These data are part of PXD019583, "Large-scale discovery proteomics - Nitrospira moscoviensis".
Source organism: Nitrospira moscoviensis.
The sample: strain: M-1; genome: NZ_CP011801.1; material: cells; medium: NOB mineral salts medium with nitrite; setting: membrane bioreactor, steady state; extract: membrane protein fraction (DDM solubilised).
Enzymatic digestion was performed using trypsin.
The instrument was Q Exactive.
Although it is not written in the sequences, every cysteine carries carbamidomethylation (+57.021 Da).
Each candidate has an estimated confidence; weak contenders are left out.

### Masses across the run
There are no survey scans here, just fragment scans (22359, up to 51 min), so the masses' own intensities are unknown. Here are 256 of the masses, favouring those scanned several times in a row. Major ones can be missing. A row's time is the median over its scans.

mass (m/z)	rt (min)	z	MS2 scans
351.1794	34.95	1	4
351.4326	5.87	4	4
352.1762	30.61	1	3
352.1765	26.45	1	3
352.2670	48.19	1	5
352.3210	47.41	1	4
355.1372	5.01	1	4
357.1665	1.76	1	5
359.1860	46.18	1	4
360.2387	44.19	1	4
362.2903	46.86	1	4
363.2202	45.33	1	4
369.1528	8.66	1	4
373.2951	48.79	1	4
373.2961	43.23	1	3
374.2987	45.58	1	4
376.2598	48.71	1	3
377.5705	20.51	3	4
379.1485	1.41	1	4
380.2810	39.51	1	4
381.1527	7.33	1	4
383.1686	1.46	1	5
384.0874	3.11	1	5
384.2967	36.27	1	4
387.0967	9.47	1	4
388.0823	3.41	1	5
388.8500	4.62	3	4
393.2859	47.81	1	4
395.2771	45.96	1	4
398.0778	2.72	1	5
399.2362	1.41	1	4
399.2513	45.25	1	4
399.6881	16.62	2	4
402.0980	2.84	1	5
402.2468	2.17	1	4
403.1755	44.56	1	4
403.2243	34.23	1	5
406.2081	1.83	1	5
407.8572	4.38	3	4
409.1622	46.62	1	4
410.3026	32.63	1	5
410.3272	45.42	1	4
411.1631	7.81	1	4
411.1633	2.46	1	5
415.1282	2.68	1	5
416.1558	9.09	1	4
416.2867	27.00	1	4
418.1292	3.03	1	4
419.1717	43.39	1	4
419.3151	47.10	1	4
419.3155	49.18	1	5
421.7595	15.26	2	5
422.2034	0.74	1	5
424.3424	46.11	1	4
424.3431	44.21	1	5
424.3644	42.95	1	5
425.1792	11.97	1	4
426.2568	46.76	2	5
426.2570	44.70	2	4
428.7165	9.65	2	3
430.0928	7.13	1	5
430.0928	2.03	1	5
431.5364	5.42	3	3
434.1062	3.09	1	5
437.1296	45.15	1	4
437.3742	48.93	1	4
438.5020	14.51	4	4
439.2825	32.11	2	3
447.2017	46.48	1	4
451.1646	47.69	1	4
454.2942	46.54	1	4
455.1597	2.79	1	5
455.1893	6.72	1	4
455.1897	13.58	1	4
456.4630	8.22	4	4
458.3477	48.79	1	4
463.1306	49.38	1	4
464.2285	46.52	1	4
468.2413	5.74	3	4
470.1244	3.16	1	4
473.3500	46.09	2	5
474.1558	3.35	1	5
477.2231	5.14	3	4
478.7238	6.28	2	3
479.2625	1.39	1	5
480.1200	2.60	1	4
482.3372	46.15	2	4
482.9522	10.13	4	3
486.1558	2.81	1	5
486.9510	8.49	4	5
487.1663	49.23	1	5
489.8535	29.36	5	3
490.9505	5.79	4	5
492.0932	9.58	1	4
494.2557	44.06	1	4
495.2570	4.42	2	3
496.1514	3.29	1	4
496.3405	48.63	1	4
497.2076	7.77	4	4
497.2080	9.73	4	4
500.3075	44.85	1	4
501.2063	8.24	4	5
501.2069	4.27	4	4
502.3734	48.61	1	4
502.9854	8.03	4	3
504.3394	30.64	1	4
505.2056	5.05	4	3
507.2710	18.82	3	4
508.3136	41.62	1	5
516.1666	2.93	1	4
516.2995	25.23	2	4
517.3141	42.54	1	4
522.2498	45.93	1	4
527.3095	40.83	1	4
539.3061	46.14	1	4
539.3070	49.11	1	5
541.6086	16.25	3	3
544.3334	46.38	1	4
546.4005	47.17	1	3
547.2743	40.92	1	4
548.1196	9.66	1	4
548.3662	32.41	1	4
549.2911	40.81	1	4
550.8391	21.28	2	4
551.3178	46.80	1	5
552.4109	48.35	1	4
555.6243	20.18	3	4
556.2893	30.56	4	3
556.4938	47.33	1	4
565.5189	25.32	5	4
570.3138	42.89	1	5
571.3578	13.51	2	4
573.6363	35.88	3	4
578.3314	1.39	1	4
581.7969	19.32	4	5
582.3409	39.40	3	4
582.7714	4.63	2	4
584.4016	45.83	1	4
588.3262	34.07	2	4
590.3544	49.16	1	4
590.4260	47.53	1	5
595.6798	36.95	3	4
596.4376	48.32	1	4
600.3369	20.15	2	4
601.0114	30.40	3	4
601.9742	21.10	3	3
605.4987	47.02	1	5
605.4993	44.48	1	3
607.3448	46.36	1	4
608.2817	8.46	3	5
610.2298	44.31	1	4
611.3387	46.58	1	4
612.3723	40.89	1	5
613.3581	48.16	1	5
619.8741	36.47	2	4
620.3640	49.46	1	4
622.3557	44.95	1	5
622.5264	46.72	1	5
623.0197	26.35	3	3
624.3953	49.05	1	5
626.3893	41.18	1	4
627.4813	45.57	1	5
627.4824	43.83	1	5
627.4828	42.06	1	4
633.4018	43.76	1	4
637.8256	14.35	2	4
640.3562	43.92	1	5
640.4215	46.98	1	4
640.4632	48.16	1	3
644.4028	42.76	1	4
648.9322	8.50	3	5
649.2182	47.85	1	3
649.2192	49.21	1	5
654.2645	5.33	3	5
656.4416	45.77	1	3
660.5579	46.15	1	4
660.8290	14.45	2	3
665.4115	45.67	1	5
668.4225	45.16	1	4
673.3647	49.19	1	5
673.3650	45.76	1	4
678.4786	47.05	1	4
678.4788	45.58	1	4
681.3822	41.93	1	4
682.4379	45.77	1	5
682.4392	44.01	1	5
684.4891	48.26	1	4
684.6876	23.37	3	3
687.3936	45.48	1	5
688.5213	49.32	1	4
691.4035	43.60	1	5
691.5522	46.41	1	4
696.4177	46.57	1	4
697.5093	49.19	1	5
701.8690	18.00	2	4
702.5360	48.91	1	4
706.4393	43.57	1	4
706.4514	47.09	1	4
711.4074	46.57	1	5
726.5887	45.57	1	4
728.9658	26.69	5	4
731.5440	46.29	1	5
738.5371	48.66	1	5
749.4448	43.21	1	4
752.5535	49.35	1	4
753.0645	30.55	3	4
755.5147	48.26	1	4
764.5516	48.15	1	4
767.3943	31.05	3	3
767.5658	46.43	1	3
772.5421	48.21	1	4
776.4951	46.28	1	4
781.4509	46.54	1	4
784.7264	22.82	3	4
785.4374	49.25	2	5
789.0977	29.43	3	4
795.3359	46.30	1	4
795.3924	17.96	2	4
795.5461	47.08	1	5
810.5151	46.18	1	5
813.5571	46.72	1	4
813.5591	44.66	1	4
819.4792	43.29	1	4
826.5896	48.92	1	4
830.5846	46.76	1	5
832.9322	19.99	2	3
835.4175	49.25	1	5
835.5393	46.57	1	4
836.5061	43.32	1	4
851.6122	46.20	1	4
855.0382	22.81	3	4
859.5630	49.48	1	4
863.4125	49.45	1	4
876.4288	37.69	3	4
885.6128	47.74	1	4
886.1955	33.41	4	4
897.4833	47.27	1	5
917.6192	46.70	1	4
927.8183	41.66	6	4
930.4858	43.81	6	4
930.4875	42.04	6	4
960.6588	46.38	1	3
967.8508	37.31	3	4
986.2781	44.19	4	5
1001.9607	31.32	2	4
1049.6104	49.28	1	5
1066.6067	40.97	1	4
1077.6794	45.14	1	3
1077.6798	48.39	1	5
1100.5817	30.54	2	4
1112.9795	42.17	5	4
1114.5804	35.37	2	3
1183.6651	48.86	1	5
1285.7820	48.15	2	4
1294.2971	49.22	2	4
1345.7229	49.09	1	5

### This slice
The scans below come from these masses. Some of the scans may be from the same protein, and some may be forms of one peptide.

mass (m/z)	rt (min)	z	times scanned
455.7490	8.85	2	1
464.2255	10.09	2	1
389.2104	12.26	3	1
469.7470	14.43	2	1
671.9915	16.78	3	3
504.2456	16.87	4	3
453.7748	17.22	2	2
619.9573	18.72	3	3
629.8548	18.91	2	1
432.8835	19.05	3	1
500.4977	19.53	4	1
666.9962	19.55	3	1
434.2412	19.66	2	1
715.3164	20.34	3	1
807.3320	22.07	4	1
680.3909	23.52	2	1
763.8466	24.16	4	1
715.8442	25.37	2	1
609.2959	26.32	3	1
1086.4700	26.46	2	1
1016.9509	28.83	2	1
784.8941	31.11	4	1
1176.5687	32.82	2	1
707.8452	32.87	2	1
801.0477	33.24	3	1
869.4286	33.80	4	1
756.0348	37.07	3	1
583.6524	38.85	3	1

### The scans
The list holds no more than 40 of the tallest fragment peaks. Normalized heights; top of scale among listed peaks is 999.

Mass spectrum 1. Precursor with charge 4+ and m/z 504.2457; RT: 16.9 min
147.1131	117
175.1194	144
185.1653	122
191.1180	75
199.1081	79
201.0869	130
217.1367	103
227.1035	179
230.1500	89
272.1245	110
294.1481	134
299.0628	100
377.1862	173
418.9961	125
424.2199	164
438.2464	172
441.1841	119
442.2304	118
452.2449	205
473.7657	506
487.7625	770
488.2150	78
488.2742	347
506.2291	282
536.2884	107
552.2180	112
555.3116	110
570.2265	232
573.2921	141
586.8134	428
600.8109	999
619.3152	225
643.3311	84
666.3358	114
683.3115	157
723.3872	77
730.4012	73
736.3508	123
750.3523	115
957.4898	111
Call: RLREQGYAPEMIEM[+15.9949]M[+15.9949]K [99%]
Protein: Putative Nitrite oxidoreductase, alpha subunit (NITMOv2_4538, A0A0K2GJY5)
Matched peaks:
| m/z | ion |
|---|---|
| 147.11 | y1+ |
| 199.11 | int. PE-CO |
| 227.10 | int. PE |
| 230.15 | y2-CH4SO+ |
| 294.15 | y2+ |
| 377.19 | y3-CH4SO+ |
| 441.18 | y3+ |
| 452.24 | b7++ |
| 487.76 | b8++ |
| 506.23 | y4-CH4SO+ |
| 536.29 | b9++ |
| 552.22 | y4-H2O+ |
| 570.23 | y4+ |
| 600.81 | b10++ |
| 619.32 | y5-CH4SO+ |
| 666.34 | b11++ |
| 683.31 | y5+ |
| 723.39 | b6-NH3+ |
| 750.35 | y6-CH4SO+ |
| 957.49 | b8-NH3+ |

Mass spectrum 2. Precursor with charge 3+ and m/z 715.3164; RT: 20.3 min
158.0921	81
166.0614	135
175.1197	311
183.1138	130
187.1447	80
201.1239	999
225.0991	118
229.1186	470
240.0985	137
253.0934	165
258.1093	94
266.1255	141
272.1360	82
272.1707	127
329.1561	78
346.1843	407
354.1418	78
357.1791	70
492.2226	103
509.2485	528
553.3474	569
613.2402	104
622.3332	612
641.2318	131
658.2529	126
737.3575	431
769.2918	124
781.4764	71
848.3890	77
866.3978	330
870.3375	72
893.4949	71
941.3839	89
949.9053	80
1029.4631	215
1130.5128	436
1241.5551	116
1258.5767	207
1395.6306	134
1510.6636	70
Call: VEQNYDHQTYEDLYGNR [99%]
Protein: Putative Nitrite oxidoreductase, alpha subunit (NITMOv2_4538, A0A0K2GJY5)
Matched peaks:
| m/z | ion |
|---|---|
| 158.09 | y1-NH3+ |
| 175.12 | y1+ |
| 201.12 | a2+ |
| 225.10 | int. DH-CO |
| 229.12 | b2+ |
| 240.10 | int. EQ-H2O |
| 253.09 | int. DH |
| 258.11 | int. EQ |
| 266.13 | int. HQ |
| 272.14 | y2-NH3+ |
| 329.16 | y3-NH3+ |
| 346.18 | y3+ |
| 357.18 | b3+ |
| 492.22 | y4-NH3+ |
| 509.25 | y4+ |
| 622.33 | y5+ |
| 737.36 | y6+ |
| 848.39 | y7-H2O+ |
| 866.40 | y7+ |
| 949.91 | y15-NH3++ |
| 1029.46 | y8+ |
| 1130.51 | y9+ |
| 1241.56 | y10-NH3+ |
| 1258.58 | y10+ |
| 1395.63 | y11+ |
| 1510.66 | y12+ |

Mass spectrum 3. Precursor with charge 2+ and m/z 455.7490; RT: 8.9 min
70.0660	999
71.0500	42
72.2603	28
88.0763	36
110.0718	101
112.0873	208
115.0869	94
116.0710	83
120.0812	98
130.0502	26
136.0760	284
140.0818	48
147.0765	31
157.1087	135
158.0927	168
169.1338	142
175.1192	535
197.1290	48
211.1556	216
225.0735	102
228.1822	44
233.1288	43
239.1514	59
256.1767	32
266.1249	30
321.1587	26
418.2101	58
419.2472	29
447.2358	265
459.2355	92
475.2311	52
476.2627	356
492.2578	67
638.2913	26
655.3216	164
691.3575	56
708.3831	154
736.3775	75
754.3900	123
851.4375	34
Call: RVYGPYR [99%]
Protein: Putative Nitrite oxidoreductase, alpha subunit (NITMOv2_4538, A0A0K2GJY5)
Matched peaks:
| m/z | ion |
|---|---|
| 70.07 | immonium P |
| 112.09 | immonium R-NH3 |
| 136.08 | immonium Y |
| 157.11 | y1-H2O+ |
| 158.09 | y1-NH3+ |
| 175.12 | y1+ |
| 228.18 | a2+ |
| 239.15 | b2-NH3+ |
| 256.18 | b2+ |
| 321.16 | y2-NH3+ |
| 418.21 | y3-NH3+ |
| 447.24 | precursor-NH3++ |
| 459.24 | b4-NH3+ |
| 475.23 | y4-NH3+ |
| 476.26 | b4+ |
| 492.26 | y4+ |
| 638.29 | y5-NH3+ |
| 655.32 | y5+ |
| 708.38 | a6+ |
| 736.38 | b6+ |
| 754.39 | y6+ |

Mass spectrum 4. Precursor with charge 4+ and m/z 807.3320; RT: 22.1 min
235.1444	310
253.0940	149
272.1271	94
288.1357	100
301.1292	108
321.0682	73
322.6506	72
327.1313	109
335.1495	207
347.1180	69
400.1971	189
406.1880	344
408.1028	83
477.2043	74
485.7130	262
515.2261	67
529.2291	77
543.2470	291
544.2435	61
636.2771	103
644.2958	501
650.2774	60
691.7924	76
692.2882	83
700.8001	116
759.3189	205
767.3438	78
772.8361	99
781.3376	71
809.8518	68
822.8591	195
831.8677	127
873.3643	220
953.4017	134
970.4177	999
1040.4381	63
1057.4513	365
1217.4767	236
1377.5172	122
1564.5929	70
Call: VYHDQYRYDSSFTWCCSPNDTHACR selected as M+1 [99%]
Protein: Putative Nitrite oxidoreductase, alpha subunit (NITMOv2_4538, A0A0K2GJY5)
Matched peaks:
| m/z | ion |
|---|---|
| 235.14 | a2+ |
| 253.09 | int. HD |
| 272.13 | y4++ |
| 288.14 | int. TW |
| 301.13 | int. YH |
| 321.07 | int. CC |
| 322.65 | y5++ |
| 327.13 | int. PND |
| 335.15 | y2+ |
| 347.12 | int. WC |
| 400.20 | b3+ |
| 406.19 | y3+ |
| 408.10 | int. CCS |
| 477.20 | y8-NH3++ |
| 485.71 | y8++ |
| 515.23 | b4+ |
| 529.23 | y9++ |
| 543.25 | y4+ |
| 636.28 | int. PNDTHA |
| 644.30 | y5+ |
| 759.32 | y6+ |
| 781.34 | b12++ |
| 822.86 | b13-H2O++ |
| 831.87 | b13++ |
| 873.36 | y7+ |
| 970.42 | y8+ |
| 1057.45 | y9+ |
| 1217.48 | y10+ |
| 1377.52 | y11+ |

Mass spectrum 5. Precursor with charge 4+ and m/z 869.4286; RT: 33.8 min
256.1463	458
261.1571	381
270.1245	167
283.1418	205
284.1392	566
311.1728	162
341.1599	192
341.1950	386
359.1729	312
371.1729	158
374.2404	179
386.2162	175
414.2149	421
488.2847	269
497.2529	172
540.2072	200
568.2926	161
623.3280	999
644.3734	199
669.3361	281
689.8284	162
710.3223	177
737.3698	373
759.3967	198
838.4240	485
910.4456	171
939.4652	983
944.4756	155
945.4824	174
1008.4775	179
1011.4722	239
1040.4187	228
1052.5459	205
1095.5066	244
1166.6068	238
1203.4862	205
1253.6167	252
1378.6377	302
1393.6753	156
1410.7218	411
Call: AGVWTATPWSGAGLAVHTGEDPFNITTNPNAHGK [90%]
Protein: a variant or close relative of Putative Nitrite oxidoreductase, alpha subunit (NITMOv2_4538, A0A0K2GJY5)
Matched peaks:
| m/z | ion |
|---|---|
| 256.15 | int. PW-CO |
| 283.14 | int. PNA |
| 284.14 | int. PW |
| 341.16 | int. WTA-H2O |
| 341.20 | y3+ |
| 359.17 | int. WTA |
| 371.17 | int. PWS |
| 414.21 | b4+ |
| 497.25 | b5-H2O+ |
| 568.29 | b6-H2O+ |
| 623.33 | y6+ |
| 669.34 | b7-H2O+ |
| 737.37 | y7+ |
| 838.42 | y8+ |
| 939.47 | y9+ |
| 1052.55 | y10+ |
| 1166.61 | y11+ |
| 1393.68 | y13-NH3+ |
| 1410.72 | y13+ |
Probably mixed in: YDQTSHSGYYFIDSEEGVWNM[+15.9949]GQDGVNLGGK [z=4] - y3+ 261.16, y4+ 374.24, y5+ 488.28, y7+ 644.37, y8+ 759.40

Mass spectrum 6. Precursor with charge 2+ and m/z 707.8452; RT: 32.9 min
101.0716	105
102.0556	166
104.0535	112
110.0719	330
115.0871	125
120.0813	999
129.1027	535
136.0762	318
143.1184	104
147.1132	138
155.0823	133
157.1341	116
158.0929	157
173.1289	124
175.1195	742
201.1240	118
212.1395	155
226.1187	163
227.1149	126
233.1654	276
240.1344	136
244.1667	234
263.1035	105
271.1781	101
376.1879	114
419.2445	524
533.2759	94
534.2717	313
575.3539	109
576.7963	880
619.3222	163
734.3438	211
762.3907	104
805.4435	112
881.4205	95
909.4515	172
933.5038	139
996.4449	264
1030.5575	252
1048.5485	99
Call: FDSRFLDDMLR [99%]
Protein: Putative Nitrite oxidoreductase, alpha subunit (NITMOv2_4538, A0A0K2GJY5)
Matched peaks:
| m/z | ion |
|---|---|
| 104.05 | immonium M |
| 120.08 | immonium F |
| 158.09 | y1-NH3+ |
| 175.12 | y1+ |
| 263.10 | b2+ |
| 271.18 | y2-NH3+ |
| 376.19 | int. FLD |
| 419.24 | y3+ |
| 533.28 | y8++ |
| 534.27 | y4+ |
| 576.80 | y9++ |
| 762.39 | y6+ |
| 881.42 | b7+ |
| 909.45 | y7+ |
| 996.44 | b8+ |

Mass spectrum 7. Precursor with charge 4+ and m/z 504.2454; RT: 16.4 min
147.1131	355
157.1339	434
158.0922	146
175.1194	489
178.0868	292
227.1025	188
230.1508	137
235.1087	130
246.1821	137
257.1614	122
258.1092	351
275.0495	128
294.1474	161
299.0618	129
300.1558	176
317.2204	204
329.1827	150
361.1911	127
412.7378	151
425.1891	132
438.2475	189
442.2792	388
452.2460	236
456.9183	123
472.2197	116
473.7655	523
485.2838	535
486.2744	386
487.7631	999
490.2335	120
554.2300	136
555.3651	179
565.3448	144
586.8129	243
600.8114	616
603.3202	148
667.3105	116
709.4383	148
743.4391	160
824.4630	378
Same precursor as scan 1 and at about the same time. A modification may sit on another residue here, which would move the fragments between the two sites. Shared peaks include scan 1's b7++, b8++, b10++, y1+ and y2+.
Call: RLREQGYAPEM[+15.9949]IEMM[+15.9949]K [90%] / RLREQGYAPEM[+15.9949]IEM[+15.9949]MK [10%]
Same sequence; the site is what is uncertain.
Protein: Putative Nitrite oxidoreductase, alpha subunit (NITMOv2_4538, A0A0K2GJY5)
Matched peaks, assuming the first:
| m/z | ion |
|---|---|
| 147.11 | y1+ |
| 230.15 | y2-CH4SO+ |
| 294.15 | y2+ |
| 361.19 | y3-CH4SO+ |
| 425.19 | y3+ |
| 452.25 | b7++ |
| 487.76 | b8++ |
| 490.23 | y4-CH4SO+ |
| 554.23 | y4+ |
| 600.81 | b10++ |
| 603.32 | y5-CH4SO+ |
| 667.31 | y5+ |

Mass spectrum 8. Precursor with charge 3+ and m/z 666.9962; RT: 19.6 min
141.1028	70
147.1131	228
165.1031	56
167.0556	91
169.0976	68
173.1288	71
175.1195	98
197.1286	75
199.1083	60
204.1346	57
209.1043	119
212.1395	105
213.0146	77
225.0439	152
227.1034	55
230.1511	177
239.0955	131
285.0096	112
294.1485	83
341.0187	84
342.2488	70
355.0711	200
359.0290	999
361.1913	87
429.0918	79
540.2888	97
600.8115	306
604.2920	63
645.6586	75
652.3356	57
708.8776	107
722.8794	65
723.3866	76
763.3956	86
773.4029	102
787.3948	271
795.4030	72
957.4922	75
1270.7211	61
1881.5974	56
Call: RLREQGYAPEMIEMM[+15.9949]K selected as M+1 [85%] / RLREQGYAPEMIEM[+15.9949]MK selected as M+1 [5%]
Same sequence; the site is what is uncertain.
Protein: Putative Nitrite oxidoreductase, alpha subunit (NITMOv2_4538, A0A0K2GJY5)
Matched peaks, assuming the first:
| m/z | ion |
|---|---|
| 147.11 | y1+ |
| 230.15 | y2-CH4SO+ |
| 294.15 | y2+ |
| 361.19 | y3-CH4SO+ |
| 600.81 | b10++ |
| 722.88 | b12++ |
| 723.39 | b6-NH3+ |
| 787.39 | b13++ |
| 957.49 | b8-NH3+ |

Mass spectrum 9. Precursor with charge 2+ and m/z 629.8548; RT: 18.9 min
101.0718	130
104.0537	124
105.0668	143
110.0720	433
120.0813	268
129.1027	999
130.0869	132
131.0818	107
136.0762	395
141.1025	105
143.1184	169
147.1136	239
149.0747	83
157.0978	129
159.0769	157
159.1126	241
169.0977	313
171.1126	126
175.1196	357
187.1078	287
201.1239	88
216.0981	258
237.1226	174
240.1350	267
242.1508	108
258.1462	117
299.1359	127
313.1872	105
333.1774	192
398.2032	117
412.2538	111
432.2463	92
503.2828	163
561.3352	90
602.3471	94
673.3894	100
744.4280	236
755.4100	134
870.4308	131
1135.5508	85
Call: VSAGTVAAVAVADK [99%]
Protein: Putative Nitrite oxidoreductase, alpha subunit (NITMOv2_4538, A0A0K2GJY5)
Matched peaks:
| m/z | ion |
|---|---|
| 129.10 | y1-H2O+ |
| 130.09 | y1-NH3+ |
| 147.11 | y1+ |
| 159.11 | a2+ |
| 169.10 | b2-H2O+ |
| 187.11 | b2+ |
| 216.10 | int. SAG |
| 240.14 | b3-H2O+ |
| 242.15 | int. VAA |
| 258.15 | b3+ |
| 313.19 | int. AAVA |
| 333.18 | y3+ |
| 398.20 | b5-H2O+ |
| 432.25 | y4+ |
| 503.28 | y5+ |
| 602.35 | y6+ |
| 673.39 | y7+ |
| 744.43 | y8+ |

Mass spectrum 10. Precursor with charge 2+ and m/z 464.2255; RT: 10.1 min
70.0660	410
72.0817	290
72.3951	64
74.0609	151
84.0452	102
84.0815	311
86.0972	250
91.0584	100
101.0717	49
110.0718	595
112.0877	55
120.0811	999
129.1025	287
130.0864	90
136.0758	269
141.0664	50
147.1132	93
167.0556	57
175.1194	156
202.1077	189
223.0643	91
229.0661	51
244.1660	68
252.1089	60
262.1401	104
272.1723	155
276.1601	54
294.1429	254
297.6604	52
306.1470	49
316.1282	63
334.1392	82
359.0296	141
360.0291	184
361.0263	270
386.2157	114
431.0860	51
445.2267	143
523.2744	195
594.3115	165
Call: [+27.9949]-GTFAHNPR [60%]
Protein: Putative Nitrite oxidoreductase, alpha subunit (NITMOv2_4538, A0A0K2GJY5), if the peptide is right
Matched peaks:
| m/z | ion |
|---|---|
| 70.07 | immonium P |
| 74.06 | immonium T |
| 110.07 | immonium H |
| 112.09 | immonium R-NH3 |
| 120.08 | immonium F |
| 175.12 | y1+ |
| 252.11 | int. HN |
| 262.14 | y4++ |
| 272.17 | y2+ |
| 297.66 | y5++ |
| 306.15 | a3+ |
| 316.13 | b3-H2O+ |
| 334.14 | b3+ |
| 386.22 | y3+ |
| 523.27 | y4+ |
| 594.31 | y5+ |

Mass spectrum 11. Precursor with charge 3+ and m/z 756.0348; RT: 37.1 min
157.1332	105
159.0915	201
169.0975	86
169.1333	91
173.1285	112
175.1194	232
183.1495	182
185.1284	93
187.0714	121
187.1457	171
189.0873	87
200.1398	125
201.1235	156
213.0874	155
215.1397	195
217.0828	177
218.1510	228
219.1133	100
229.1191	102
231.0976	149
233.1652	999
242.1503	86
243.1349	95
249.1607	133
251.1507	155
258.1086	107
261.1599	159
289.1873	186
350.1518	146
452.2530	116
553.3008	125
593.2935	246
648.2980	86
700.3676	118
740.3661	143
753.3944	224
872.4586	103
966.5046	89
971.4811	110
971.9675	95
Call: FLDDM[+15.9949]LRVSWDTAFTYAAK [90%]
Protein: Putative Nitrite oxidoreductase, alpha subunit (NITMOv2_4538, A0A0K2GJY5)
Matched peaks:
| m/z | ion |
|---|---|
| 159.09 | immonium W |
| 189.09 | int. DT-CO |
| 200.14 | y2-H2O+ |
| 201.12 | y2-NH3+ |
| 217.08 | int. DT |
| 218.15 | y2+ |
| 219.11 | int. AF |
| 229.12 | int. LD |
| 233.17 | a2+ |
| 261.16 | b2+ |
| 289.19 | y3+ |
| 452.25 | y4+ |
| 553.30 | y5+ |
| 700.37 | y6+ |
| 753.39 | y7-H2O+ |
| 872.46 | y8+ |

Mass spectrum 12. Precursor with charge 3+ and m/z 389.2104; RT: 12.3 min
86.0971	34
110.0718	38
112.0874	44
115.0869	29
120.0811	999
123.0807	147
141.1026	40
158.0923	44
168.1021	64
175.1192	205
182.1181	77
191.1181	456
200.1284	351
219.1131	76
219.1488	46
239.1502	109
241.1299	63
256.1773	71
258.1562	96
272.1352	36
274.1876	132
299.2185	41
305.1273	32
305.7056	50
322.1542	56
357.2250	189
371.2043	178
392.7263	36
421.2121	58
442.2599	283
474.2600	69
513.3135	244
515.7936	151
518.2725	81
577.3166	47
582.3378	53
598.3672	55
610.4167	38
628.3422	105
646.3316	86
Call: AFVRN[+0.9840]GVVM[+15.9949]R [98%]
Protein: Putative Nitrite oxidoreductase, alpha subunit (NITMOv2_4538, A0A0K2GJY5)
Matched peaks:
| m/z | ion |
|---|---|
| 112.09 | immonium R-NH3 |
| 120.08 | immonium F |
| 158.09 | y1-NH3+ |
| 175.12 | y1+ |
| 191.12 | a2+ |
| 219.11 | b2+ |
| 256.18 | int. VR |
| 258.16 | y2-CH4SO+ |
| 272.14 | int. RN[+0.9840] |
| 305.13 | y2-NH3+ |
| 322.15 | y2+ |
| 357.23 | y3-CH4SO+ |
| 371.20 | int. VRN[+0.9840] |
| 442.26 | y8-CH4SO++ |
| 474.26 | y8++ |
| 513.31 | y5-CH4SO+ |
| 518.27 | int. FVRN[+0.9840] |
| 577.32 | y5+ |
| 628.34 | y6-CH4SO+ |
| 646.33 | b6+ |

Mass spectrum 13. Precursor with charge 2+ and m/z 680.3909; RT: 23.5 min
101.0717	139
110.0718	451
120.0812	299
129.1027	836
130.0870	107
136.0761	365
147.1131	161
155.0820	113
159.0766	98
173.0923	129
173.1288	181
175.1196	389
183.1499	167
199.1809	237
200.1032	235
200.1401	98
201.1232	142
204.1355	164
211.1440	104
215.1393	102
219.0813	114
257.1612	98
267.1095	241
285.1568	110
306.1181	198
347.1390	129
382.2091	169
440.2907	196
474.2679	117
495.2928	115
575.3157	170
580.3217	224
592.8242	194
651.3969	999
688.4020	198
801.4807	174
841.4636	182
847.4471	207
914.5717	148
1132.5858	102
Call: GAAM[+15.9949]VLIITGNVGK [99%]
Protein: a variant or close relative of Putative Nitrite oxidoreductase, alpha subunit (NITMOv2_4538, A0A0K2GJY5)
Matched peaks:
| m/z | ion |
|---|---|
| 101.07 | a2+ |
| 129.10 | y1-H2O+ |
| 130.09 | y1-NH3+ |
| 147.11 | y1+ |
| 200.10 | b3+ |
| 204.14 | y2+ |
| 347.14 | b4+ |
| 382.21 | b5-CH4SO+ |
| 474.27 | y5+ |
| 495.29 | b6-CH4SO+ |
| 575.32 | y6+ |
| 688.40 | y7+ |
| 801.48 | y8+ |
| 914.57 | y9+ |

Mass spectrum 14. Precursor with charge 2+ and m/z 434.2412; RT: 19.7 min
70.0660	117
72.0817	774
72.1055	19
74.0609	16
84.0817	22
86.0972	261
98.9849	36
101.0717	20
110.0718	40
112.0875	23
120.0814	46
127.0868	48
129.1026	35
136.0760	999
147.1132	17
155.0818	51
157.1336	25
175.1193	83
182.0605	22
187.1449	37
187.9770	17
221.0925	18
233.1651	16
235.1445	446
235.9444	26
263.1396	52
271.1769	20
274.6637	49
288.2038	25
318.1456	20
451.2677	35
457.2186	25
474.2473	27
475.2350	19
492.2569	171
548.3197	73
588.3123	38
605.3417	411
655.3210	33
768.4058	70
Call: VYGPYRL [98%]
Protein: Putative Nitrite oxidoreductase, alpha subunit (NITMOv2_4538, A0A0K2GJY5)
Matched peaks:
| m/z | ion |
|---|---|
| 70.07 | immonium P |
| 72.08 | immonium V |
| 86.10 | immonium L/I |
| 112.09 | immonium R-NH3 |
| 127.09 | int. GP-CO |
| 136.08 | immonium Y |
| 155.08 | int. GP |
| 221.09 | int. YG |
| 235.14 | a2+ |
| 263.14 | b2+ |
| 271.18 | y2-NH3+ |
| 274.66 | y4++ |
| 288.20 | y2+ |
| 318.15 | int. YGP |
| 451.27 | y3+ |
| 474.25 | int. GPYR |
| 548.32 | y4+ |
| 588.31 | y5-NH3+ |
| 605.34 | y5+ |
| 768.41 | y6+ |

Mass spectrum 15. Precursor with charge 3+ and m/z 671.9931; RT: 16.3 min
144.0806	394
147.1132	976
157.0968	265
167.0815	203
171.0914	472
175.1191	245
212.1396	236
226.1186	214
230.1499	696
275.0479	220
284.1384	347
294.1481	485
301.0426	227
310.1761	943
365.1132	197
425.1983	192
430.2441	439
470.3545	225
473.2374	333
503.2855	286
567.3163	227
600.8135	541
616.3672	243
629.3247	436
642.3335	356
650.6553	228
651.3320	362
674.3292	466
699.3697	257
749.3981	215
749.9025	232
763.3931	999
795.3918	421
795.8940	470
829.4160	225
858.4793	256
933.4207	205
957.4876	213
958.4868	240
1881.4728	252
The same neutral mass as scan 1, at another charge. A modification may sit on another residue here, which would move the fragments between the two sites. Shared peaks include that scan's b10++, y1+ and y2+.
Call: RLREQGYAPEM[+15.9949]IEMM[+15.9949]K [80%] / RLREQGYAPEM[+15.9949]IEM[+15.9949]MK [10%]
Same sequence; the site is what is uncertain.
Protein: Putative Nitrite oxidoreductase, alpha subunit (NITMOv2_4538, A0A0K2GJY5)
Matched peaks, assuming the first:
| m/z | ion |
|---|---|
| 147.11 | y1+ |
| 230.15 | y2-CH4SO+ |
| 294.15 | y2+ |
| 600.81 | b10++ |
| 650.66 | precursor-CH4SO+++ |
| 674.33 | b11++ |
| 795.39 | b13++ |
| 795.89 | b13++ M+1 |
| 957.49 | b8-NH3+ |
| 958.49 | b8-NH3+ M+1 |

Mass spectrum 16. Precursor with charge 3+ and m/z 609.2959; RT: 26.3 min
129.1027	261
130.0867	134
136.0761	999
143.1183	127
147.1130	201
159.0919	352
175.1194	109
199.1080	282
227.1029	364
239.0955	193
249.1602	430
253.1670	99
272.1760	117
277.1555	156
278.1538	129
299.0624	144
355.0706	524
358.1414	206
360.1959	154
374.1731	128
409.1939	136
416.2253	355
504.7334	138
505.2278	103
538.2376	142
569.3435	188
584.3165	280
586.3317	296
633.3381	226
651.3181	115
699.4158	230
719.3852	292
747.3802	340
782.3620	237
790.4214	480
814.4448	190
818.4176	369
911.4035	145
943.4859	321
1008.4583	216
Call: LREQGYAPEMIEMMK [99%]
Protein: Putative Nitrite oxidoreductase, alpha subunit (NITMOv2_4538, A0A0K2GJY5)
Matched peaks:
| m/z | ion |
|---|---|
| 129.10 | y1-H2O+ |
| 130.09 | y1-NH3+ |
| 136.08 | immonium Y |
| 147.11 | y1+ |
| 253.17 | b2-NH3+ |
| 278.15 | y2+ |
| 358.14 | int. PEM |
| 374.17 | int. EMI |
| 409.19 | y3+ |
| 504.73 | y8++ |
| 538.24 | y4+ |
| 584.32 | b5+ |
| 651.32 | y5+ |
| 719.39 | a6+ |
| 747.38 | b6+ |
| 782.36 | y6+ |
| 790.42 | a7+ |
| 818.42 | b7+ |
| 911.40 | y7+ |
| 1008.46 | y8+ |

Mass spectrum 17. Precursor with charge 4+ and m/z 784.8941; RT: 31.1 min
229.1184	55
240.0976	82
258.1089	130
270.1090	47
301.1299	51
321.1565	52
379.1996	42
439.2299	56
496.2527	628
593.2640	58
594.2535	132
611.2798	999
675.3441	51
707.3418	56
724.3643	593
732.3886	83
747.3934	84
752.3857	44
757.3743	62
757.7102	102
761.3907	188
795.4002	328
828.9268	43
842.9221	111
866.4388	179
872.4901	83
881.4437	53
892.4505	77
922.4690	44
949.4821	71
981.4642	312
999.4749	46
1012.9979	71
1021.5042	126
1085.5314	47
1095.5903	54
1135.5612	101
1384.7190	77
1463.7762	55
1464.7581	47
Call: [-17.0265]-QAVPLHREQVGWHYTNSGIDAALNGTYR [60%]
Protein: a variant or close relative of Putative Nitrite oxidoreductase, alpha subunit (NITMOv2_4538, A0A0K2GJY5), if the peptide is right
Matched peaks:
| m/z | ion |
|---|---|
| 258.11 | int. DAA |
| 321.16 | y2-NH3+ |
| 379.20 | b4+ |
| 439.23 | y3+ |
| 496.25 | y4+ |
| 593.26 | y5-NH3+ |
| 752.39 | b13-H2O++ |
| 761.39 | b13++ |
| 842.92 | b14++ |
| 1384.72 | b12+ |

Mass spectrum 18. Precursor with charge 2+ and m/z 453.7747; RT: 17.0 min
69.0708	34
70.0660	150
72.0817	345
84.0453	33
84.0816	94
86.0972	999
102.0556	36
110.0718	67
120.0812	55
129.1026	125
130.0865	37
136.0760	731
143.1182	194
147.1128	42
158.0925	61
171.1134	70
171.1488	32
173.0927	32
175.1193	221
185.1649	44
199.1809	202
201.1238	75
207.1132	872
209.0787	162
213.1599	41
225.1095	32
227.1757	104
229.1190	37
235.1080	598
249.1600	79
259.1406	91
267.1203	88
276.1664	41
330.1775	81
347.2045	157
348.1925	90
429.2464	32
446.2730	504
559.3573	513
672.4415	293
Call: AYIIVATR [99%]
Protein: Putative Nitrite oxidoreductase, alpha subunit (NITMOv2_4538, A0A0K2GJY5)
Matched peaks:
| m/z | ion |
|---|---|
| 72.08 | immonium V |
| 86.10 | immonium L/I |
| 136.08 | immonium Y |
| 143.12 | int. VA-CO |
| 158.09 | y1-NH3+ |
| 171.11 | int. VA |
| 173.09 | int. AT |
| 175.12 | y1+ |
| 185.16 | int. IV-CO |
| 199.18 | int. II-CO |
| 207.11 | a2+ |
| 213.16 | int. IV |
| 227.18 | int. II |
| 235.11 | b2+ |
| 259.14 | y2-NH3+ |
| 276.17 | y2+ |
| 347.20 | y3+ |
| 348.19 | b3+ |
| 429.25 | y4-NH3+ |
| 446.27 | y4+ |
| 559.36 | y5+ |
| 672.44 | y6+ |

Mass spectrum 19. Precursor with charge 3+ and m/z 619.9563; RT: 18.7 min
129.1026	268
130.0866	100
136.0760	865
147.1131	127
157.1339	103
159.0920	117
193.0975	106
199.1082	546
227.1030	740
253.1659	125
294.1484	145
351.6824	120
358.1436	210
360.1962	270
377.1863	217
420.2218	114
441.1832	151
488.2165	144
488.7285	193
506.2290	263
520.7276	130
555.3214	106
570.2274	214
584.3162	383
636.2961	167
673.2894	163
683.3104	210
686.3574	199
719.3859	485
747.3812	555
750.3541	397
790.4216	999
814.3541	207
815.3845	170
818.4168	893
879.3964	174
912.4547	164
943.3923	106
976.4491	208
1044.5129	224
Relative to scan 16, this peptide measures about 31.98 Da heavier. Shared peaks include that scan's b5+, b6+, b7+ and y1+. Moved by the same mass: that scan's y3+ to 441.18, y4+ to 570.23, y5+ to 683.31, y6+ to 814.35, y7+ to 943.39.
Call: LREQGYAPEMIEM[+15.9949]M[+15.9949]K [99%]
Protein: Putative Nitrite oxidoreductase, alpha subunit (NITMOv2_4538, A0A0K2GJY5)
Matched peaks:
| m/z | ion |
|---|---|
| 129.10 | y1-H2O+ |
| 130.09 | y1-NH3+ |
| 136.08 | immonium Y |
| 147.11 | y1+ |
| 199.11 | int. PE-CO |
| 227.10 | int. PE |
| 253.17 | b2-NH3+ |
| 294.15 | y2+ |
| 358.14 | int. PEM |
| 377.19 | y3-CH4SO+ |
| 441.18 | y3+ |
| 488.73 | y8-CH4SO++ |
| 506.23 | y4-CH4SO+ |
| 520.73 | y8++ |
| 570.23 | y4+ |
| 584.32 | b5+ |
| 683.31 | y5+ |
| 719.39 | a6+ |
| 747.38 | b6+ |
| 750.35 | y6-CH4SO+ |
| 790.42 | a7+ |
| 814.35 | y6+ |
| 818.42 | b7+ |
| 879.40 | y7-CH4SO+ |
| 943.39 | y7+ |
| 976.45 | y8-CH4SO+ |
| 1044.51 | b9+ |

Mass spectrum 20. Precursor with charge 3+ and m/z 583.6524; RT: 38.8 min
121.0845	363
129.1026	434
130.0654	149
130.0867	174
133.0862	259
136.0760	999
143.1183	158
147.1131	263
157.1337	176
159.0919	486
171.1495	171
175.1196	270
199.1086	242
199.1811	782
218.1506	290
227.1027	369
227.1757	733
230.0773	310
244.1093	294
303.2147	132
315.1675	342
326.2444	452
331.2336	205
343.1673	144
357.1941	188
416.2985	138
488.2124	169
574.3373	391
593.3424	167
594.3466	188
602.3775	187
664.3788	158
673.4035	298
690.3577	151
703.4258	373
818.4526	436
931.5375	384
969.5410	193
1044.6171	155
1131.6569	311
Call: FN[+0.9840]GGIQSLLDTWIRK [95%]
Protein: a variant or close relative of Putative Nitrite oxidoreductase, alpha subunit (NITMOv2_4538, A0A0K2GJY5)
Matched peaks:
| m/z | ion |
|---|---|
| 129.10 | y1-H2O+ |
| 130.09 | y1-NH3+ |
| 147.11 | y1+ |
| 159.09 | immonium W |
| 230.08 | int. N[+0.9840]GG |
| 303.21 | y2+ |
| 416.30 | y3+ |
| 602.38 | y4+ |
| 703.43 | y5+ |
| 818.45 | y6+ |
| 931.54 | y7+ |
| 1044.62 | y8+ |
| 1131.66 | y9+ |

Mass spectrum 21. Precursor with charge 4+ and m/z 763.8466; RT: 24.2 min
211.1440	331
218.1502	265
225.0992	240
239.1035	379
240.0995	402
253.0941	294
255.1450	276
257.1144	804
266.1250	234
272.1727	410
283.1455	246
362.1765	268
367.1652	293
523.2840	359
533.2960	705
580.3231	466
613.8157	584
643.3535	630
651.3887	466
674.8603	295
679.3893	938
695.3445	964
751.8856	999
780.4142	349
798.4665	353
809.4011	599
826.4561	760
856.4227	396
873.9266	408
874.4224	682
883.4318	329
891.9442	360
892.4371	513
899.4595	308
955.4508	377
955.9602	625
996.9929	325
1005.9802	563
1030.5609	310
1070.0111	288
Call: [+27.9949]-VEQNYDHQTYEDLYGNRGTFAHNPR [65%]
Protein: Putative Nitrite oxidoreductase, alpha subunit (NITMOv2_4538, A0A0K2GJY5), if the peptide is right
Matched peaks:
| m/z | ion |
|---|---|
| 225.10 | int. DH-CO |
| 239.10 | b2-H2O+ |
| 253.09 | int. DH |
| 255.15 | y2-NH3+ |
| 257.11 | b2+ |
| 266.13 | int. HQ |
| 272.17 | y2+ |
| 367.17 | b3-H2O+ |
| 523.28 | y4+ |
| 613.82 | y11++ |
| 695.34 | y12++ |
| 751.89 | y13++ |
| 809.40 | y14++ |
| 873.93 | y15++ |
| 874.42 | y15++ M+1 |
| 899.46 | y8+ |
| 955.45 | y16++ |
| 955.96 | y16++ M+1 |
| 1005.98 | y17++ |
| 1070.01 | y18++ |

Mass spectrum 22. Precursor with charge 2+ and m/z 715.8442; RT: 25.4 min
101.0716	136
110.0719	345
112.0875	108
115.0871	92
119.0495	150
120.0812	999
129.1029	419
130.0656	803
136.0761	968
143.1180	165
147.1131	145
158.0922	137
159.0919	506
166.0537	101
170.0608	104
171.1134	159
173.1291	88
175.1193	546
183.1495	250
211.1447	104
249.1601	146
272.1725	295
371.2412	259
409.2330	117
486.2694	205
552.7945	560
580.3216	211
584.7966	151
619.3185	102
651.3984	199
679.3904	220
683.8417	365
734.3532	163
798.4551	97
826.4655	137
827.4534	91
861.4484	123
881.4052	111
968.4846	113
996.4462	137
Relative to scan 6, the neutral mass is about 16.00 Da heavier. The peaks in common include scan 6's b7+, b8+ and y1+. Shifted by that mass, divided by the ion's charge: that scan's y9++ to 584.80.
Call: FDSRFLDDM[+15.9949]LR [90%]
Protein: Putative Nitrite oxidoreductase, alpha subunit (NITMOv2_4538, A0A0K2GJY5)
Matched peaks:
| m/z | ion |
|---|---|
| 112.09 | immonium R-NH3 |
| 120.08 | immonium F |
| 158.09 | y1-NH3+ |
| 175.12 | y1+ |
| 371.24 | y3-CH4SO+ |
| 486.27 | y4-CH4SO+ |
| 552.79 | y9-CH4SO++ |
| 584.80 | y9++ |
| 683.84 | precursor-CH4SO++ |
| 861.45 | y7-CH4SO+ |
| 881.41 | b7+ |
| 996.45 | b8+ |

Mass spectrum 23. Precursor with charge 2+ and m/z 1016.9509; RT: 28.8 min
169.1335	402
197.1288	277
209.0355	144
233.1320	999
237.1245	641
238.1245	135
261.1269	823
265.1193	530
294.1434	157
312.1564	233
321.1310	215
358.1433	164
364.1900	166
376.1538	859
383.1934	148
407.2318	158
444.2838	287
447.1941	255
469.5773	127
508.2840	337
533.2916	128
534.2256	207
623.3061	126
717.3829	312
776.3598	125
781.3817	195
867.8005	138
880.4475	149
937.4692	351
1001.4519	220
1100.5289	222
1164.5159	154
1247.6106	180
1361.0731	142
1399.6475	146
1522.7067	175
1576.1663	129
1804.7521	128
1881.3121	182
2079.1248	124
Call: M[+15.9949]LDASSTFYGYSADTM[+15.9949]LK [99%]
Protein: a variant or close relative of Putative Nitrite oxidoreductase, alpha subunit (NITMOv2_4538, A0A0K2GJY5)
Matched peaks:
| m/z | ion |
|---|---|
| 197.13 | b2-CH4SO+ |
| 233.13 | a2+ |
| 261.13 | b2+ |
| 312.16 | b3-CH4SO+ |
| 358.14 | b3-H2O+ |
| 376.15 | b3+ |
| 383.19 | b4-CH4SO+ |
| 407.23 | y3+ |
| 444.28 | y4-CH4SO+ |
| 447.19 | b4+ |
| 508.28 | y4+ |
| 534.23 | b5+ |
| 623.31 | y5+ |
| 717.38 | y7-CH4SO+ |
| 781.38 | y7+ |
| 880.45 | y8-CH4SO+ |
| 937.47 | y9-CH4SO+ |
| 1001.45 | y9+ |
| 1100.53 | y10-CH4SO+ |
| 1164.52 | y10+ |
| 1522.71 | y14-CH4SO+ |

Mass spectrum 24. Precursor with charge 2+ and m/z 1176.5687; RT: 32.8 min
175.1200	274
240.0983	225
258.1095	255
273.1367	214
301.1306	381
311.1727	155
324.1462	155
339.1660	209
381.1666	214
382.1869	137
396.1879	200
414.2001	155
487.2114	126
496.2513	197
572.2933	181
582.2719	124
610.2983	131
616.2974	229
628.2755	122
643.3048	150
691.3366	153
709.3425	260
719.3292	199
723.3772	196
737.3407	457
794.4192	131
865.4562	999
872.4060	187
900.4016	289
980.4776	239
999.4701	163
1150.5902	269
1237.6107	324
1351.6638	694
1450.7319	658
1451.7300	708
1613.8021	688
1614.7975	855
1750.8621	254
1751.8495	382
Call: EQVGWHYTNSGIDAALNGTYR [90%]
Protein: a variant or close relative of Putative Nitrite oxidoreductase, alpha subunit (NITMOv2_4538, A0A0K2GJY5)
Matched peaks:
| m/z | ion |
|---|---|
| 175.12 | y1+ |
| 240.10 | b2-H2O+ |
| 258.11 | b2+ |
| 273.14 | int. HY-CO |
| 301.13 | int. HY |
| 324.15 | int. WH |
| 339.17 | b3-H2O+ |
| 381.17 | int. GWH |
| 396.19 | b4-H2O+ |
| 414.20 | b4+ |
| 487.21 | int. WHY |
| 496.25 | y4+ |
| 582.27 | b5-H2O+ |
| 610.30 | y5+ |
| 709.34 | a6+ |
| 719.33 | b6-H2O+ |
| 723.38 | y6+ |
| 737.34 | b6+ |
| 794.42 | y7+ |
| 865.46 | y8+ |
| 872.41 | a7+ |
| 900.40 | b7+ |
| 980.48 | y9+ |
| 1150.59 | y11+ |
| 1237.61 | y12+ |
| 1351.66 | y13+ |

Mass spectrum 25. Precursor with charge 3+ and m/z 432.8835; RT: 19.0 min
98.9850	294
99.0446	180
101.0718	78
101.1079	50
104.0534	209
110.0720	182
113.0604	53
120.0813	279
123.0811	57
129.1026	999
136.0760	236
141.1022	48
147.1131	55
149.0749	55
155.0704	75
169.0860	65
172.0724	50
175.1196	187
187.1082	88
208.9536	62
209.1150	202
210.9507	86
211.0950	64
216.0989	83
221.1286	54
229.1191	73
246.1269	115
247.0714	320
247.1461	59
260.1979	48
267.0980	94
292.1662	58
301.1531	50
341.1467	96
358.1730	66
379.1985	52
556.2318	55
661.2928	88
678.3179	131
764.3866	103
Call: MCLKGFTFHR [45%]
Protein: Putative Nitrite oxidoreductase, alpha subunit (NITMOv2_4538, A0A0K2GJY5), if the peptide is right
Matched peaks:
| m/z | ion |
|---|---|
| 101.11 | immonium K |
| 104.05 | immonium M |
| 110.07 | immonium H |
| 120.08 | immonium F |
| 175.12 | y1+ |
| 764.39 | y6+ |

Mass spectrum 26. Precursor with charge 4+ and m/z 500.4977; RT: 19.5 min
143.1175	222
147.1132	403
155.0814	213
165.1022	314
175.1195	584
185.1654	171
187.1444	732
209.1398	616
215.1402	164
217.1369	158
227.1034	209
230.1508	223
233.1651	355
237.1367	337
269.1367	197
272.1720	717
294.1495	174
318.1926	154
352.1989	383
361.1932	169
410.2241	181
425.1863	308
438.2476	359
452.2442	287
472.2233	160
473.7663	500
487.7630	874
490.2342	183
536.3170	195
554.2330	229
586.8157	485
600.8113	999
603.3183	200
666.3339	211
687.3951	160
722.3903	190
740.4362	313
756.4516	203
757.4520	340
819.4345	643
Call: RLREQGYAPEMIEMM[+15.9949]K selected as M+1 [90%] / RLREQGYAPEMIEM[+15.9949]MK selected as M+1 [10%]
Same sequence; the site is what is uncertain.
Protein: Putative Nitrite oxidoreductase, alpha subunit (NITMOv2_4538, A0A0K2GJY5)
Matched peaks, assuming the first:
| m/z | ion |
|---|---|
| 147.11 | y1+ |
| 230.15 | y2-CH4SO+ |
| 294.15 | y2+ |
| 361.19 | y3-CH4SO+ |
| 425.19 | y3+ |
| 452.24 | b7++ |
| 487.76 | b8++ |
| 490.23 | y4-CH4SO+ |
| 554.23 | y4+ |
| 600.81 | b10++ |
| 603.32 | y5-CH4SO+ |
| 666.33 | b11++ |

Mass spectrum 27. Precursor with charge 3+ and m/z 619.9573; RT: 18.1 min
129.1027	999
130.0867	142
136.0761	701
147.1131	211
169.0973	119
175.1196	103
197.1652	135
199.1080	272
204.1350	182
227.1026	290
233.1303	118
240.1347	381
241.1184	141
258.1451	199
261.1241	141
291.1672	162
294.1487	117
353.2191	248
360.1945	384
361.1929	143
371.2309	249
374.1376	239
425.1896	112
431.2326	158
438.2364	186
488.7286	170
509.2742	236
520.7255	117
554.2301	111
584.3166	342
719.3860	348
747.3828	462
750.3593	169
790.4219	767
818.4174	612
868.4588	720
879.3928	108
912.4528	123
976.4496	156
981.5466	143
Same precursor as scan 19. A modification may sit on another residue here, which would move the fragments between the two sites. Recurring here: that scan's b5+, b6+, b7+, y1+, y2+ and y8++.
Call: LREQGYAPEM[+15.9949]IEMM[+15.9949]K [90%] / LREQGYAPEM[+15.9949]IEM[+15.9949]MK [5%]
Same sequence; the site is what is uncertain.
Protein: Putative Nitrite oxidoreductase, alpha subunit (NITMOv2_4538, A0A0K2GJY5)
Matched peaks, assuming the first:
| m/z | ion |
|---|---|
| 129.10 | y1-H2O+ |
| 130.09 | y1-NH3+ |
| 136.08 | immonium Y |
| 147.11 | y1+ |
| 294.15 | y2+ |
| 361.19 | y3-CH4SO+ |
| 374.14 | int. PEM[+15.9949] |
| 425.19 | y3+ |
| 488.73 | y8-CH4SO++ |
| 520.73 | y8++ |
| 554.23 | y4+ |
| 584.32 | b5+ |
| 719.39 | a6+ |
| 747.38 | b6+ |
| 750.36 | y6-CH4SO+ |
| 790.42 | a7+ |
| 818.42 | b7+ |
| 879.39 | y7-CH4SO+ |
| 976.45 | y8-CH4SO+ |

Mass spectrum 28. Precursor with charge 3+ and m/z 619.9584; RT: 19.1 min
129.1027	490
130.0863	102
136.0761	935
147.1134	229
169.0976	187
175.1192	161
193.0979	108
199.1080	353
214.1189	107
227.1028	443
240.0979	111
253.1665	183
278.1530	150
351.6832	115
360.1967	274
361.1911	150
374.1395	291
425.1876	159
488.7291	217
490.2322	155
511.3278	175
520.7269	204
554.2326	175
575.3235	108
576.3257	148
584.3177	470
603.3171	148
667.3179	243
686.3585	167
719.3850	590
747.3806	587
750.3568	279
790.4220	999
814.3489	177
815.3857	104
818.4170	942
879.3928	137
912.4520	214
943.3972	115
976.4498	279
Same precursor as scan 27. A modification may sit on another residue here, which would move the fragments between the two sites. Recurring here: that scan's b5+, b6+, b7+, y1+, y3+, y4+ and y8++.
Call: LREQGYAPEM[+15.9949]IEM[+15.9949]MK [90%] / LREQGYAPEM[+15.9949]IEMM[+15.9949]K [10%]
Same sequence; the site is what is uncertain.
Protein: Putative Nitrite oxidoreductase, alpha subunit (NITMOv2_4538, A0A0K2GJY5)
Matched peaks, assuming the first:
| m/z | ion |
|---|---|
| 129.10 | y1-H2O+ |
| 130.09 | y1-NH3+ |
| 136.08 | immonium Y |
| 147.11 | y1+ |
| 169.10 | int. AP |
| 199.11 | int. PE-CO |
| 227.10 | int. PE |
| 253.17 | b2-NH3+ |
| 278.15 | y2+ |
| 361.19 | y3-CH4SO+ |
| 374.14 | int. PEM[+15.9949] |
| 425.19 | y3+ |
| 488.73 | y8-CH4SO++ |
| 490.23 | y4-CH4SO+ |
| 520.73 | y8++ |
| 554.23 | y4+ |
| 584.32 | b5+ |
| 603.32 | y5-CH4SO+ |
| 667.32 | y5+ |
| 719.39 | a6+ |
| 747.38 | b6+ |
| 750.36 | y6-CH4SO+ |
| 790.42 | a7+ |
| 814.35 | y6+ |
| 818.42 | b7+ |
| 879.39 | y7-CH4SO+ |
| 943.40 | y7+ |
| 976.45 | y8-CH4SO+ |

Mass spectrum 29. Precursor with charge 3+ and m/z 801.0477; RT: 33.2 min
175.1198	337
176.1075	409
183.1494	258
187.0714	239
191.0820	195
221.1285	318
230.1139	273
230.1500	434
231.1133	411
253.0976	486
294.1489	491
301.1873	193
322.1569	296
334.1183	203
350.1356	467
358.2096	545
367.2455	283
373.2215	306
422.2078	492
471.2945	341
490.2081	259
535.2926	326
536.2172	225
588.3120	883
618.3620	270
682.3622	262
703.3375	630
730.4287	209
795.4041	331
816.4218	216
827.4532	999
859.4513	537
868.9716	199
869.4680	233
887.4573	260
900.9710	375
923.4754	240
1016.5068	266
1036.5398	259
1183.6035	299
Call: ADYWMPLRPESDGSLFLGAM[+15.9949]K selected as M+1 [90%]
Protein: a variant or close relative of Putative Nitrite oxidoreductase, alpha subunit (NITMOv2_4538, A0A0K2GJY5)
Matched peaks:
| m/z | ion |
|---|---|
| 187.07 | b2+ |
| 230.15 | y2-CH4SO+ |
| 294.15 | y2+ |
| 301.19 | y3-CH4SO+ |
| 350.14 | b3+ |
| 358.21 | y4-CH4SO+ |
| 422.21 | y4+ |
| 471.29 | y5-CH4SO+ |
| 535.29 | y5+ |
| 536.22 | b4+ |
| 618.36 | y6-CH4SO+ |
| 682.36 | y6+ |

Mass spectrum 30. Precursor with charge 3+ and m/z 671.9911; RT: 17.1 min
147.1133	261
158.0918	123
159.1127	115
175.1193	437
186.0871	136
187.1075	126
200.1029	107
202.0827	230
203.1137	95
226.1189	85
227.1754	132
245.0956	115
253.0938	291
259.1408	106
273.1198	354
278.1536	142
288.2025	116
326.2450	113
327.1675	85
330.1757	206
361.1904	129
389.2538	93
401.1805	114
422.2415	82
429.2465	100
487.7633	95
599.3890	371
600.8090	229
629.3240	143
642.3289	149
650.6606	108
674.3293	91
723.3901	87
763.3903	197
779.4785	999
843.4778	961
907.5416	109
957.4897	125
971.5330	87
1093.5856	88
The same neutral mass as scan 7, at another charge. A modification may sit on another residue here, which would move the fragments between the two sites. The peaks in common include scan 7's b8++, b10++ and y1+.
Call: RLREQGYAPEM[+15.9949]IEM[+15.9949]MK [85%]
Protein: Putative Nitrite oxidoreductase, alpha subunit (NITMOv2_4538, A0A0K2GJY5)
Matched peaks:
| m/z | ion |
|---|---|
| 147.11 | y1+ |
| 278.15 | y2+ |
| 361.19 | y3-CH4SO+ |
| 487.76 | b8++ |
| 600.81 | b10++ |
| 650.66 | precursor-CH4SO+++ |
| 674.33 | b11++ |
| 723.39 | b6-NH3+ |
| 957.49 | b8-NH3+ |
Probably mixed in: VSGGAQPM[+15.9949]PLTLR [z=2] - y1+ 175.12, b2+ 187.11, y2+ 288.20, y3+ 389.25, y5+ 599.39, y7+ 843.48, y8+ 971.53

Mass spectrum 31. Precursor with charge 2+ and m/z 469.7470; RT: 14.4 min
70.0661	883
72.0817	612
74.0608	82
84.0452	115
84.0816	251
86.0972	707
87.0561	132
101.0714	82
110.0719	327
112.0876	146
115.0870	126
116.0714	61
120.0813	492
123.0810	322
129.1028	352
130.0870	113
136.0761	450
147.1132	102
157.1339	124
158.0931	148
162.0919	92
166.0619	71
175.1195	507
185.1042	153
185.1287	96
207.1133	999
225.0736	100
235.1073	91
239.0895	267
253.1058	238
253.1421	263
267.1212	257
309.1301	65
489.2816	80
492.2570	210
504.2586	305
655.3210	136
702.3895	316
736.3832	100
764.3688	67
Compared with scan 3, the neutral mass is about 28.00 Da heavier. Shared peaks include scan 3's y1+, y4+ and y5+. Shifted by that mass: that scan's b4+ to 504.26, b6+ to 764.37.
Call: [+27.9949]-RVYGPYR [80%]
Protein: Putative Nitrite oxidoreductase, alpha subunit (NITMOv2_4538, A0A0K2GJY5), if the peptide is right
Matched peaks:
| m/z | ion |
|---|---|
| 70.07 | immonium P |
| 72.08 | immonium V |
| 112.09 | immonium R-NH3 |
| 136.08 | immonium Y |
| 158.09 | y1-NH3+ |
| 175.12 | y1+ |
| 185.10 | b1+ |
| 492.26 | y4+ |
| 504.26 | b4+ |
| 655.32 | y5+ |
| 736.38 | a6+ |
| 764.37 | b6+ |

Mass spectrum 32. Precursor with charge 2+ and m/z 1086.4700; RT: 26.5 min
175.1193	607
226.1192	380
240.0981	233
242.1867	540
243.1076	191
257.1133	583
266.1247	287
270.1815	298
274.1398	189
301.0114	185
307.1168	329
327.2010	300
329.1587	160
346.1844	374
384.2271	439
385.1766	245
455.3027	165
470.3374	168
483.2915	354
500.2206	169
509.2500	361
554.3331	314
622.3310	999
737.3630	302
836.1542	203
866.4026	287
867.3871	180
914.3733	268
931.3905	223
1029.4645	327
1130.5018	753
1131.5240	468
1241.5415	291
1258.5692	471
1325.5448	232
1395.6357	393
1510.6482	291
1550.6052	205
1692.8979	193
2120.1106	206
Against scan 2, this peptide measures about 28.00 Da heavier. The peaks in common include that scan's y5+, y6+, y7+, y8+, y9+, y10+, y11+ and y12+. Moved by the same mass: that scan's b2+ to 257.11, b3+ to 385.18.
Call: [+27.9949]-VEQNYDHQTYEDLYGNR [80%]
Protein: Putative Nitrite oxidoreductase, alpha subunit (NITMOv2_4538, A0A0K2GJY5), if the peptide is right
Matched peaks:
| m/z | ion |
|---|---|
| 175.12 | y1+ |
| 243.11 | int. QN |
| 257.11 | b2+ |
| 266.12 | int. HQ |
| 329.16 | y3-NH3+ |
| 346.18 | y3+ |
| 385.18 | b3+ |
| 509.25 | y4+ |
| 622.33 | y5+ |
| 737.36 | y6+ |
| 866.40 | y7+ |
| 914.37 | b7+ |
| 1029.46 | y8+ |
| 1130.50 | y9+ |
| 1241.54 | y10-NH3+ |
| 1258.57 | y10+ |
| 1395.64 | y11+ |
| 1510.65 | y12+ |
| 1550.61 | b12+ |

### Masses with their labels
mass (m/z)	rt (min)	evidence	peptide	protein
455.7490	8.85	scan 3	RVYGPYR	Putative Nitrite oxidoreductase, alpha subunit (A0A0K2GJY5)
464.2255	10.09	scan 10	[+27.9949]-GTFAHNPR (uncertain)	Putative Nitrite oxidoreductase, alpha subunit (A0A0K2GJY5), if the peptide is right
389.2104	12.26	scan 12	AFVRN[+0.9840]GVVM[+15.9949]R	Putative Nitrite oxidoreductase, alpha subunit (A0A0K2GJY5)
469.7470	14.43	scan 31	[+27.9949]-RVYGPYR (uncertain)	Putative Nitrite oxidoreductase, alpha subunit (A0A0K2GJY5), if the peptide is right
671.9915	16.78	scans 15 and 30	RLREQGYAPEM[+15.9949]IEM[+15.9949]MK	Putative Nitrite oxidoreductase, alpha subunit (A0A0K2GJY5)
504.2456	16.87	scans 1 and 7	RLREQGYAPEMIEM[+15.9949]M[+15.9949]K	Putative Nitrite oxidoreductase, alpha subunit (A0A0K2GJY5)
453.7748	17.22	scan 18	AYIIVATR	Putative Nitrite oxidoreductase, alpha subunit (A0A0K2GJY5)
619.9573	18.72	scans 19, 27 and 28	LREQGYAPEMIEM[+15.9949]M[+15.9949]K	Putative Nitrite oxidoreductase, alpha subunit (A0A0K2GJY5)
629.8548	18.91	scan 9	VSAGTVAAVAVADK	Putative Nitrite oxidoreductase, alpha subunit (A0A0K2GJY5)
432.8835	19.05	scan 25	MCLKGFTFHR (only a guess)	Putative Nitrite oxidoreductase, alpha subunit (A0A0K2GJY5), if the peptide is right
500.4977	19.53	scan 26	RLREQGYAPEMIEMM[+15.9949]K selected as M+1 (site uncertain)	Putative Nitrite oxidoreductase, alpha subunit (A0A0K2GJY5)
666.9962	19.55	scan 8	RLREQGYAPEMIEMM[+15.9949]K selected as M+1 (site uncertain)	Putative Nitrite oxidoreductase, alpha subunit (A0A0K2GJY5)
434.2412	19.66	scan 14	VYGPYRL	Putative Nitrite oxidoreductase, alpha subunit (A0A0K2GJY5)
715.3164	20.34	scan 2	VEQNYDHQTYEDLYGNR	Putative Nitrite oxidoreductase, alpha subunit (A0A0K2GJY5)
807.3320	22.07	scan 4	VYHDQYRYDSSFTWCCSPNDTHACR selected as M+1	Putative Nitrite oxidoreductase, alpha subunit (A0A0K2GJY5)
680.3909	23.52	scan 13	GAAM[+15.9949]VLIITGNVGK	a variant or close relative of Putative Nitrite oxidoreductase, alpha subunit (A0A0K2GJY5)
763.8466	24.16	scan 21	[+27.9949]-VEQNYDHQTYEDLYGNRGTFAHNPR (uncertain)	Putative Nitrite oxidoreductase, alpha subunit (A0A0K2GJY5), if the peptide is right
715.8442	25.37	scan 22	FDSRFLDDM[+15.9949]LR	Putative Nitrite oxidoreductase, alpha subunit (A0A0K2GJY5)
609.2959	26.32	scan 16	LREQGYAPEMIEMMK	Putative Nitrite oxidoreductase, alpha subunit (A0A0K2GJY5)
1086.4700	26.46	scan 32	[+27.9949]-VEQNYDHQTYEDLYGNR (uncertain)	Putative Nitrite oxidoreductase, alpha subunit (A0A0K2GJY5), if the peptide is right
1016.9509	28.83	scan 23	M[+15.9949]LDASSTFYGYSADTM[+15.9949]LK	a variant or close relative of Putative Nitrite oxidoreductase, alpha subunit (A0A0K2GJY5)
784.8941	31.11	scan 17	[-17.0265]-QAVPLHREQVGWHYTNSGIDAALNGTYR (uncertain)	a variant or close relative of Putative Nitrite oxidoreductase, alpha subunit (A0A0K2GJY5), if the peptide is right
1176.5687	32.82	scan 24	EQVGWHYTNSGIDAALNGTYR	a variant or close relative of Putative Nitrite oxidoreductase, alpha subunit (A0A0K2GJY5)
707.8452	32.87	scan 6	FDSRFLDDMLR	Putative Nitrite oxidoreductase, alpha subunit (A0A0K2GJY5)
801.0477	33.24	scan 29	ADYWMPLRPESDGSLFLGAM[+15.9949]K selected as M+1	a variant or close relative of Putative Nitrite oxidoreductase, alpha subunit (A0A0K2GJY5)
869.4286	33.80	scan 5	AGVWTATPWSGAGLAVHTGEDPFNITTNPNAHGK	a variant or close relative of Putative Nitrite oxidoreductase, alpha subunit (A0A0K2GJY5)
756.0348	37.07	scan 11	FLDDM[+15.9949]LRVSWDTAFTYAAK	Putative Nitrite oxidoreductase, alpha subunit (A0A0K2GJY5)
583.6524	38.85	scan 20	FN[+0.9840]GGIQSLLDTWIRK	a variant or close relative of Putative Nitrite oxidoreductase, alpha subunit (A0A0K2GJY5)

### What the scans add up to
- Scans 1, 2, 3, 4, 5, 6, 7, 8, 9, 11, 12, 13, 14, 15, 16, 18, 19, 20, 22, 23, 24, 26, 27, 28, 29 and 30: 17 peptides of Putative Nitrite oxidoreductase, alpha subunit (NITMOv2_4538, A0A0K2GJY5) or of its close relatives. Scans 10, 17, 21, 25, 31 and 32 may belong here too.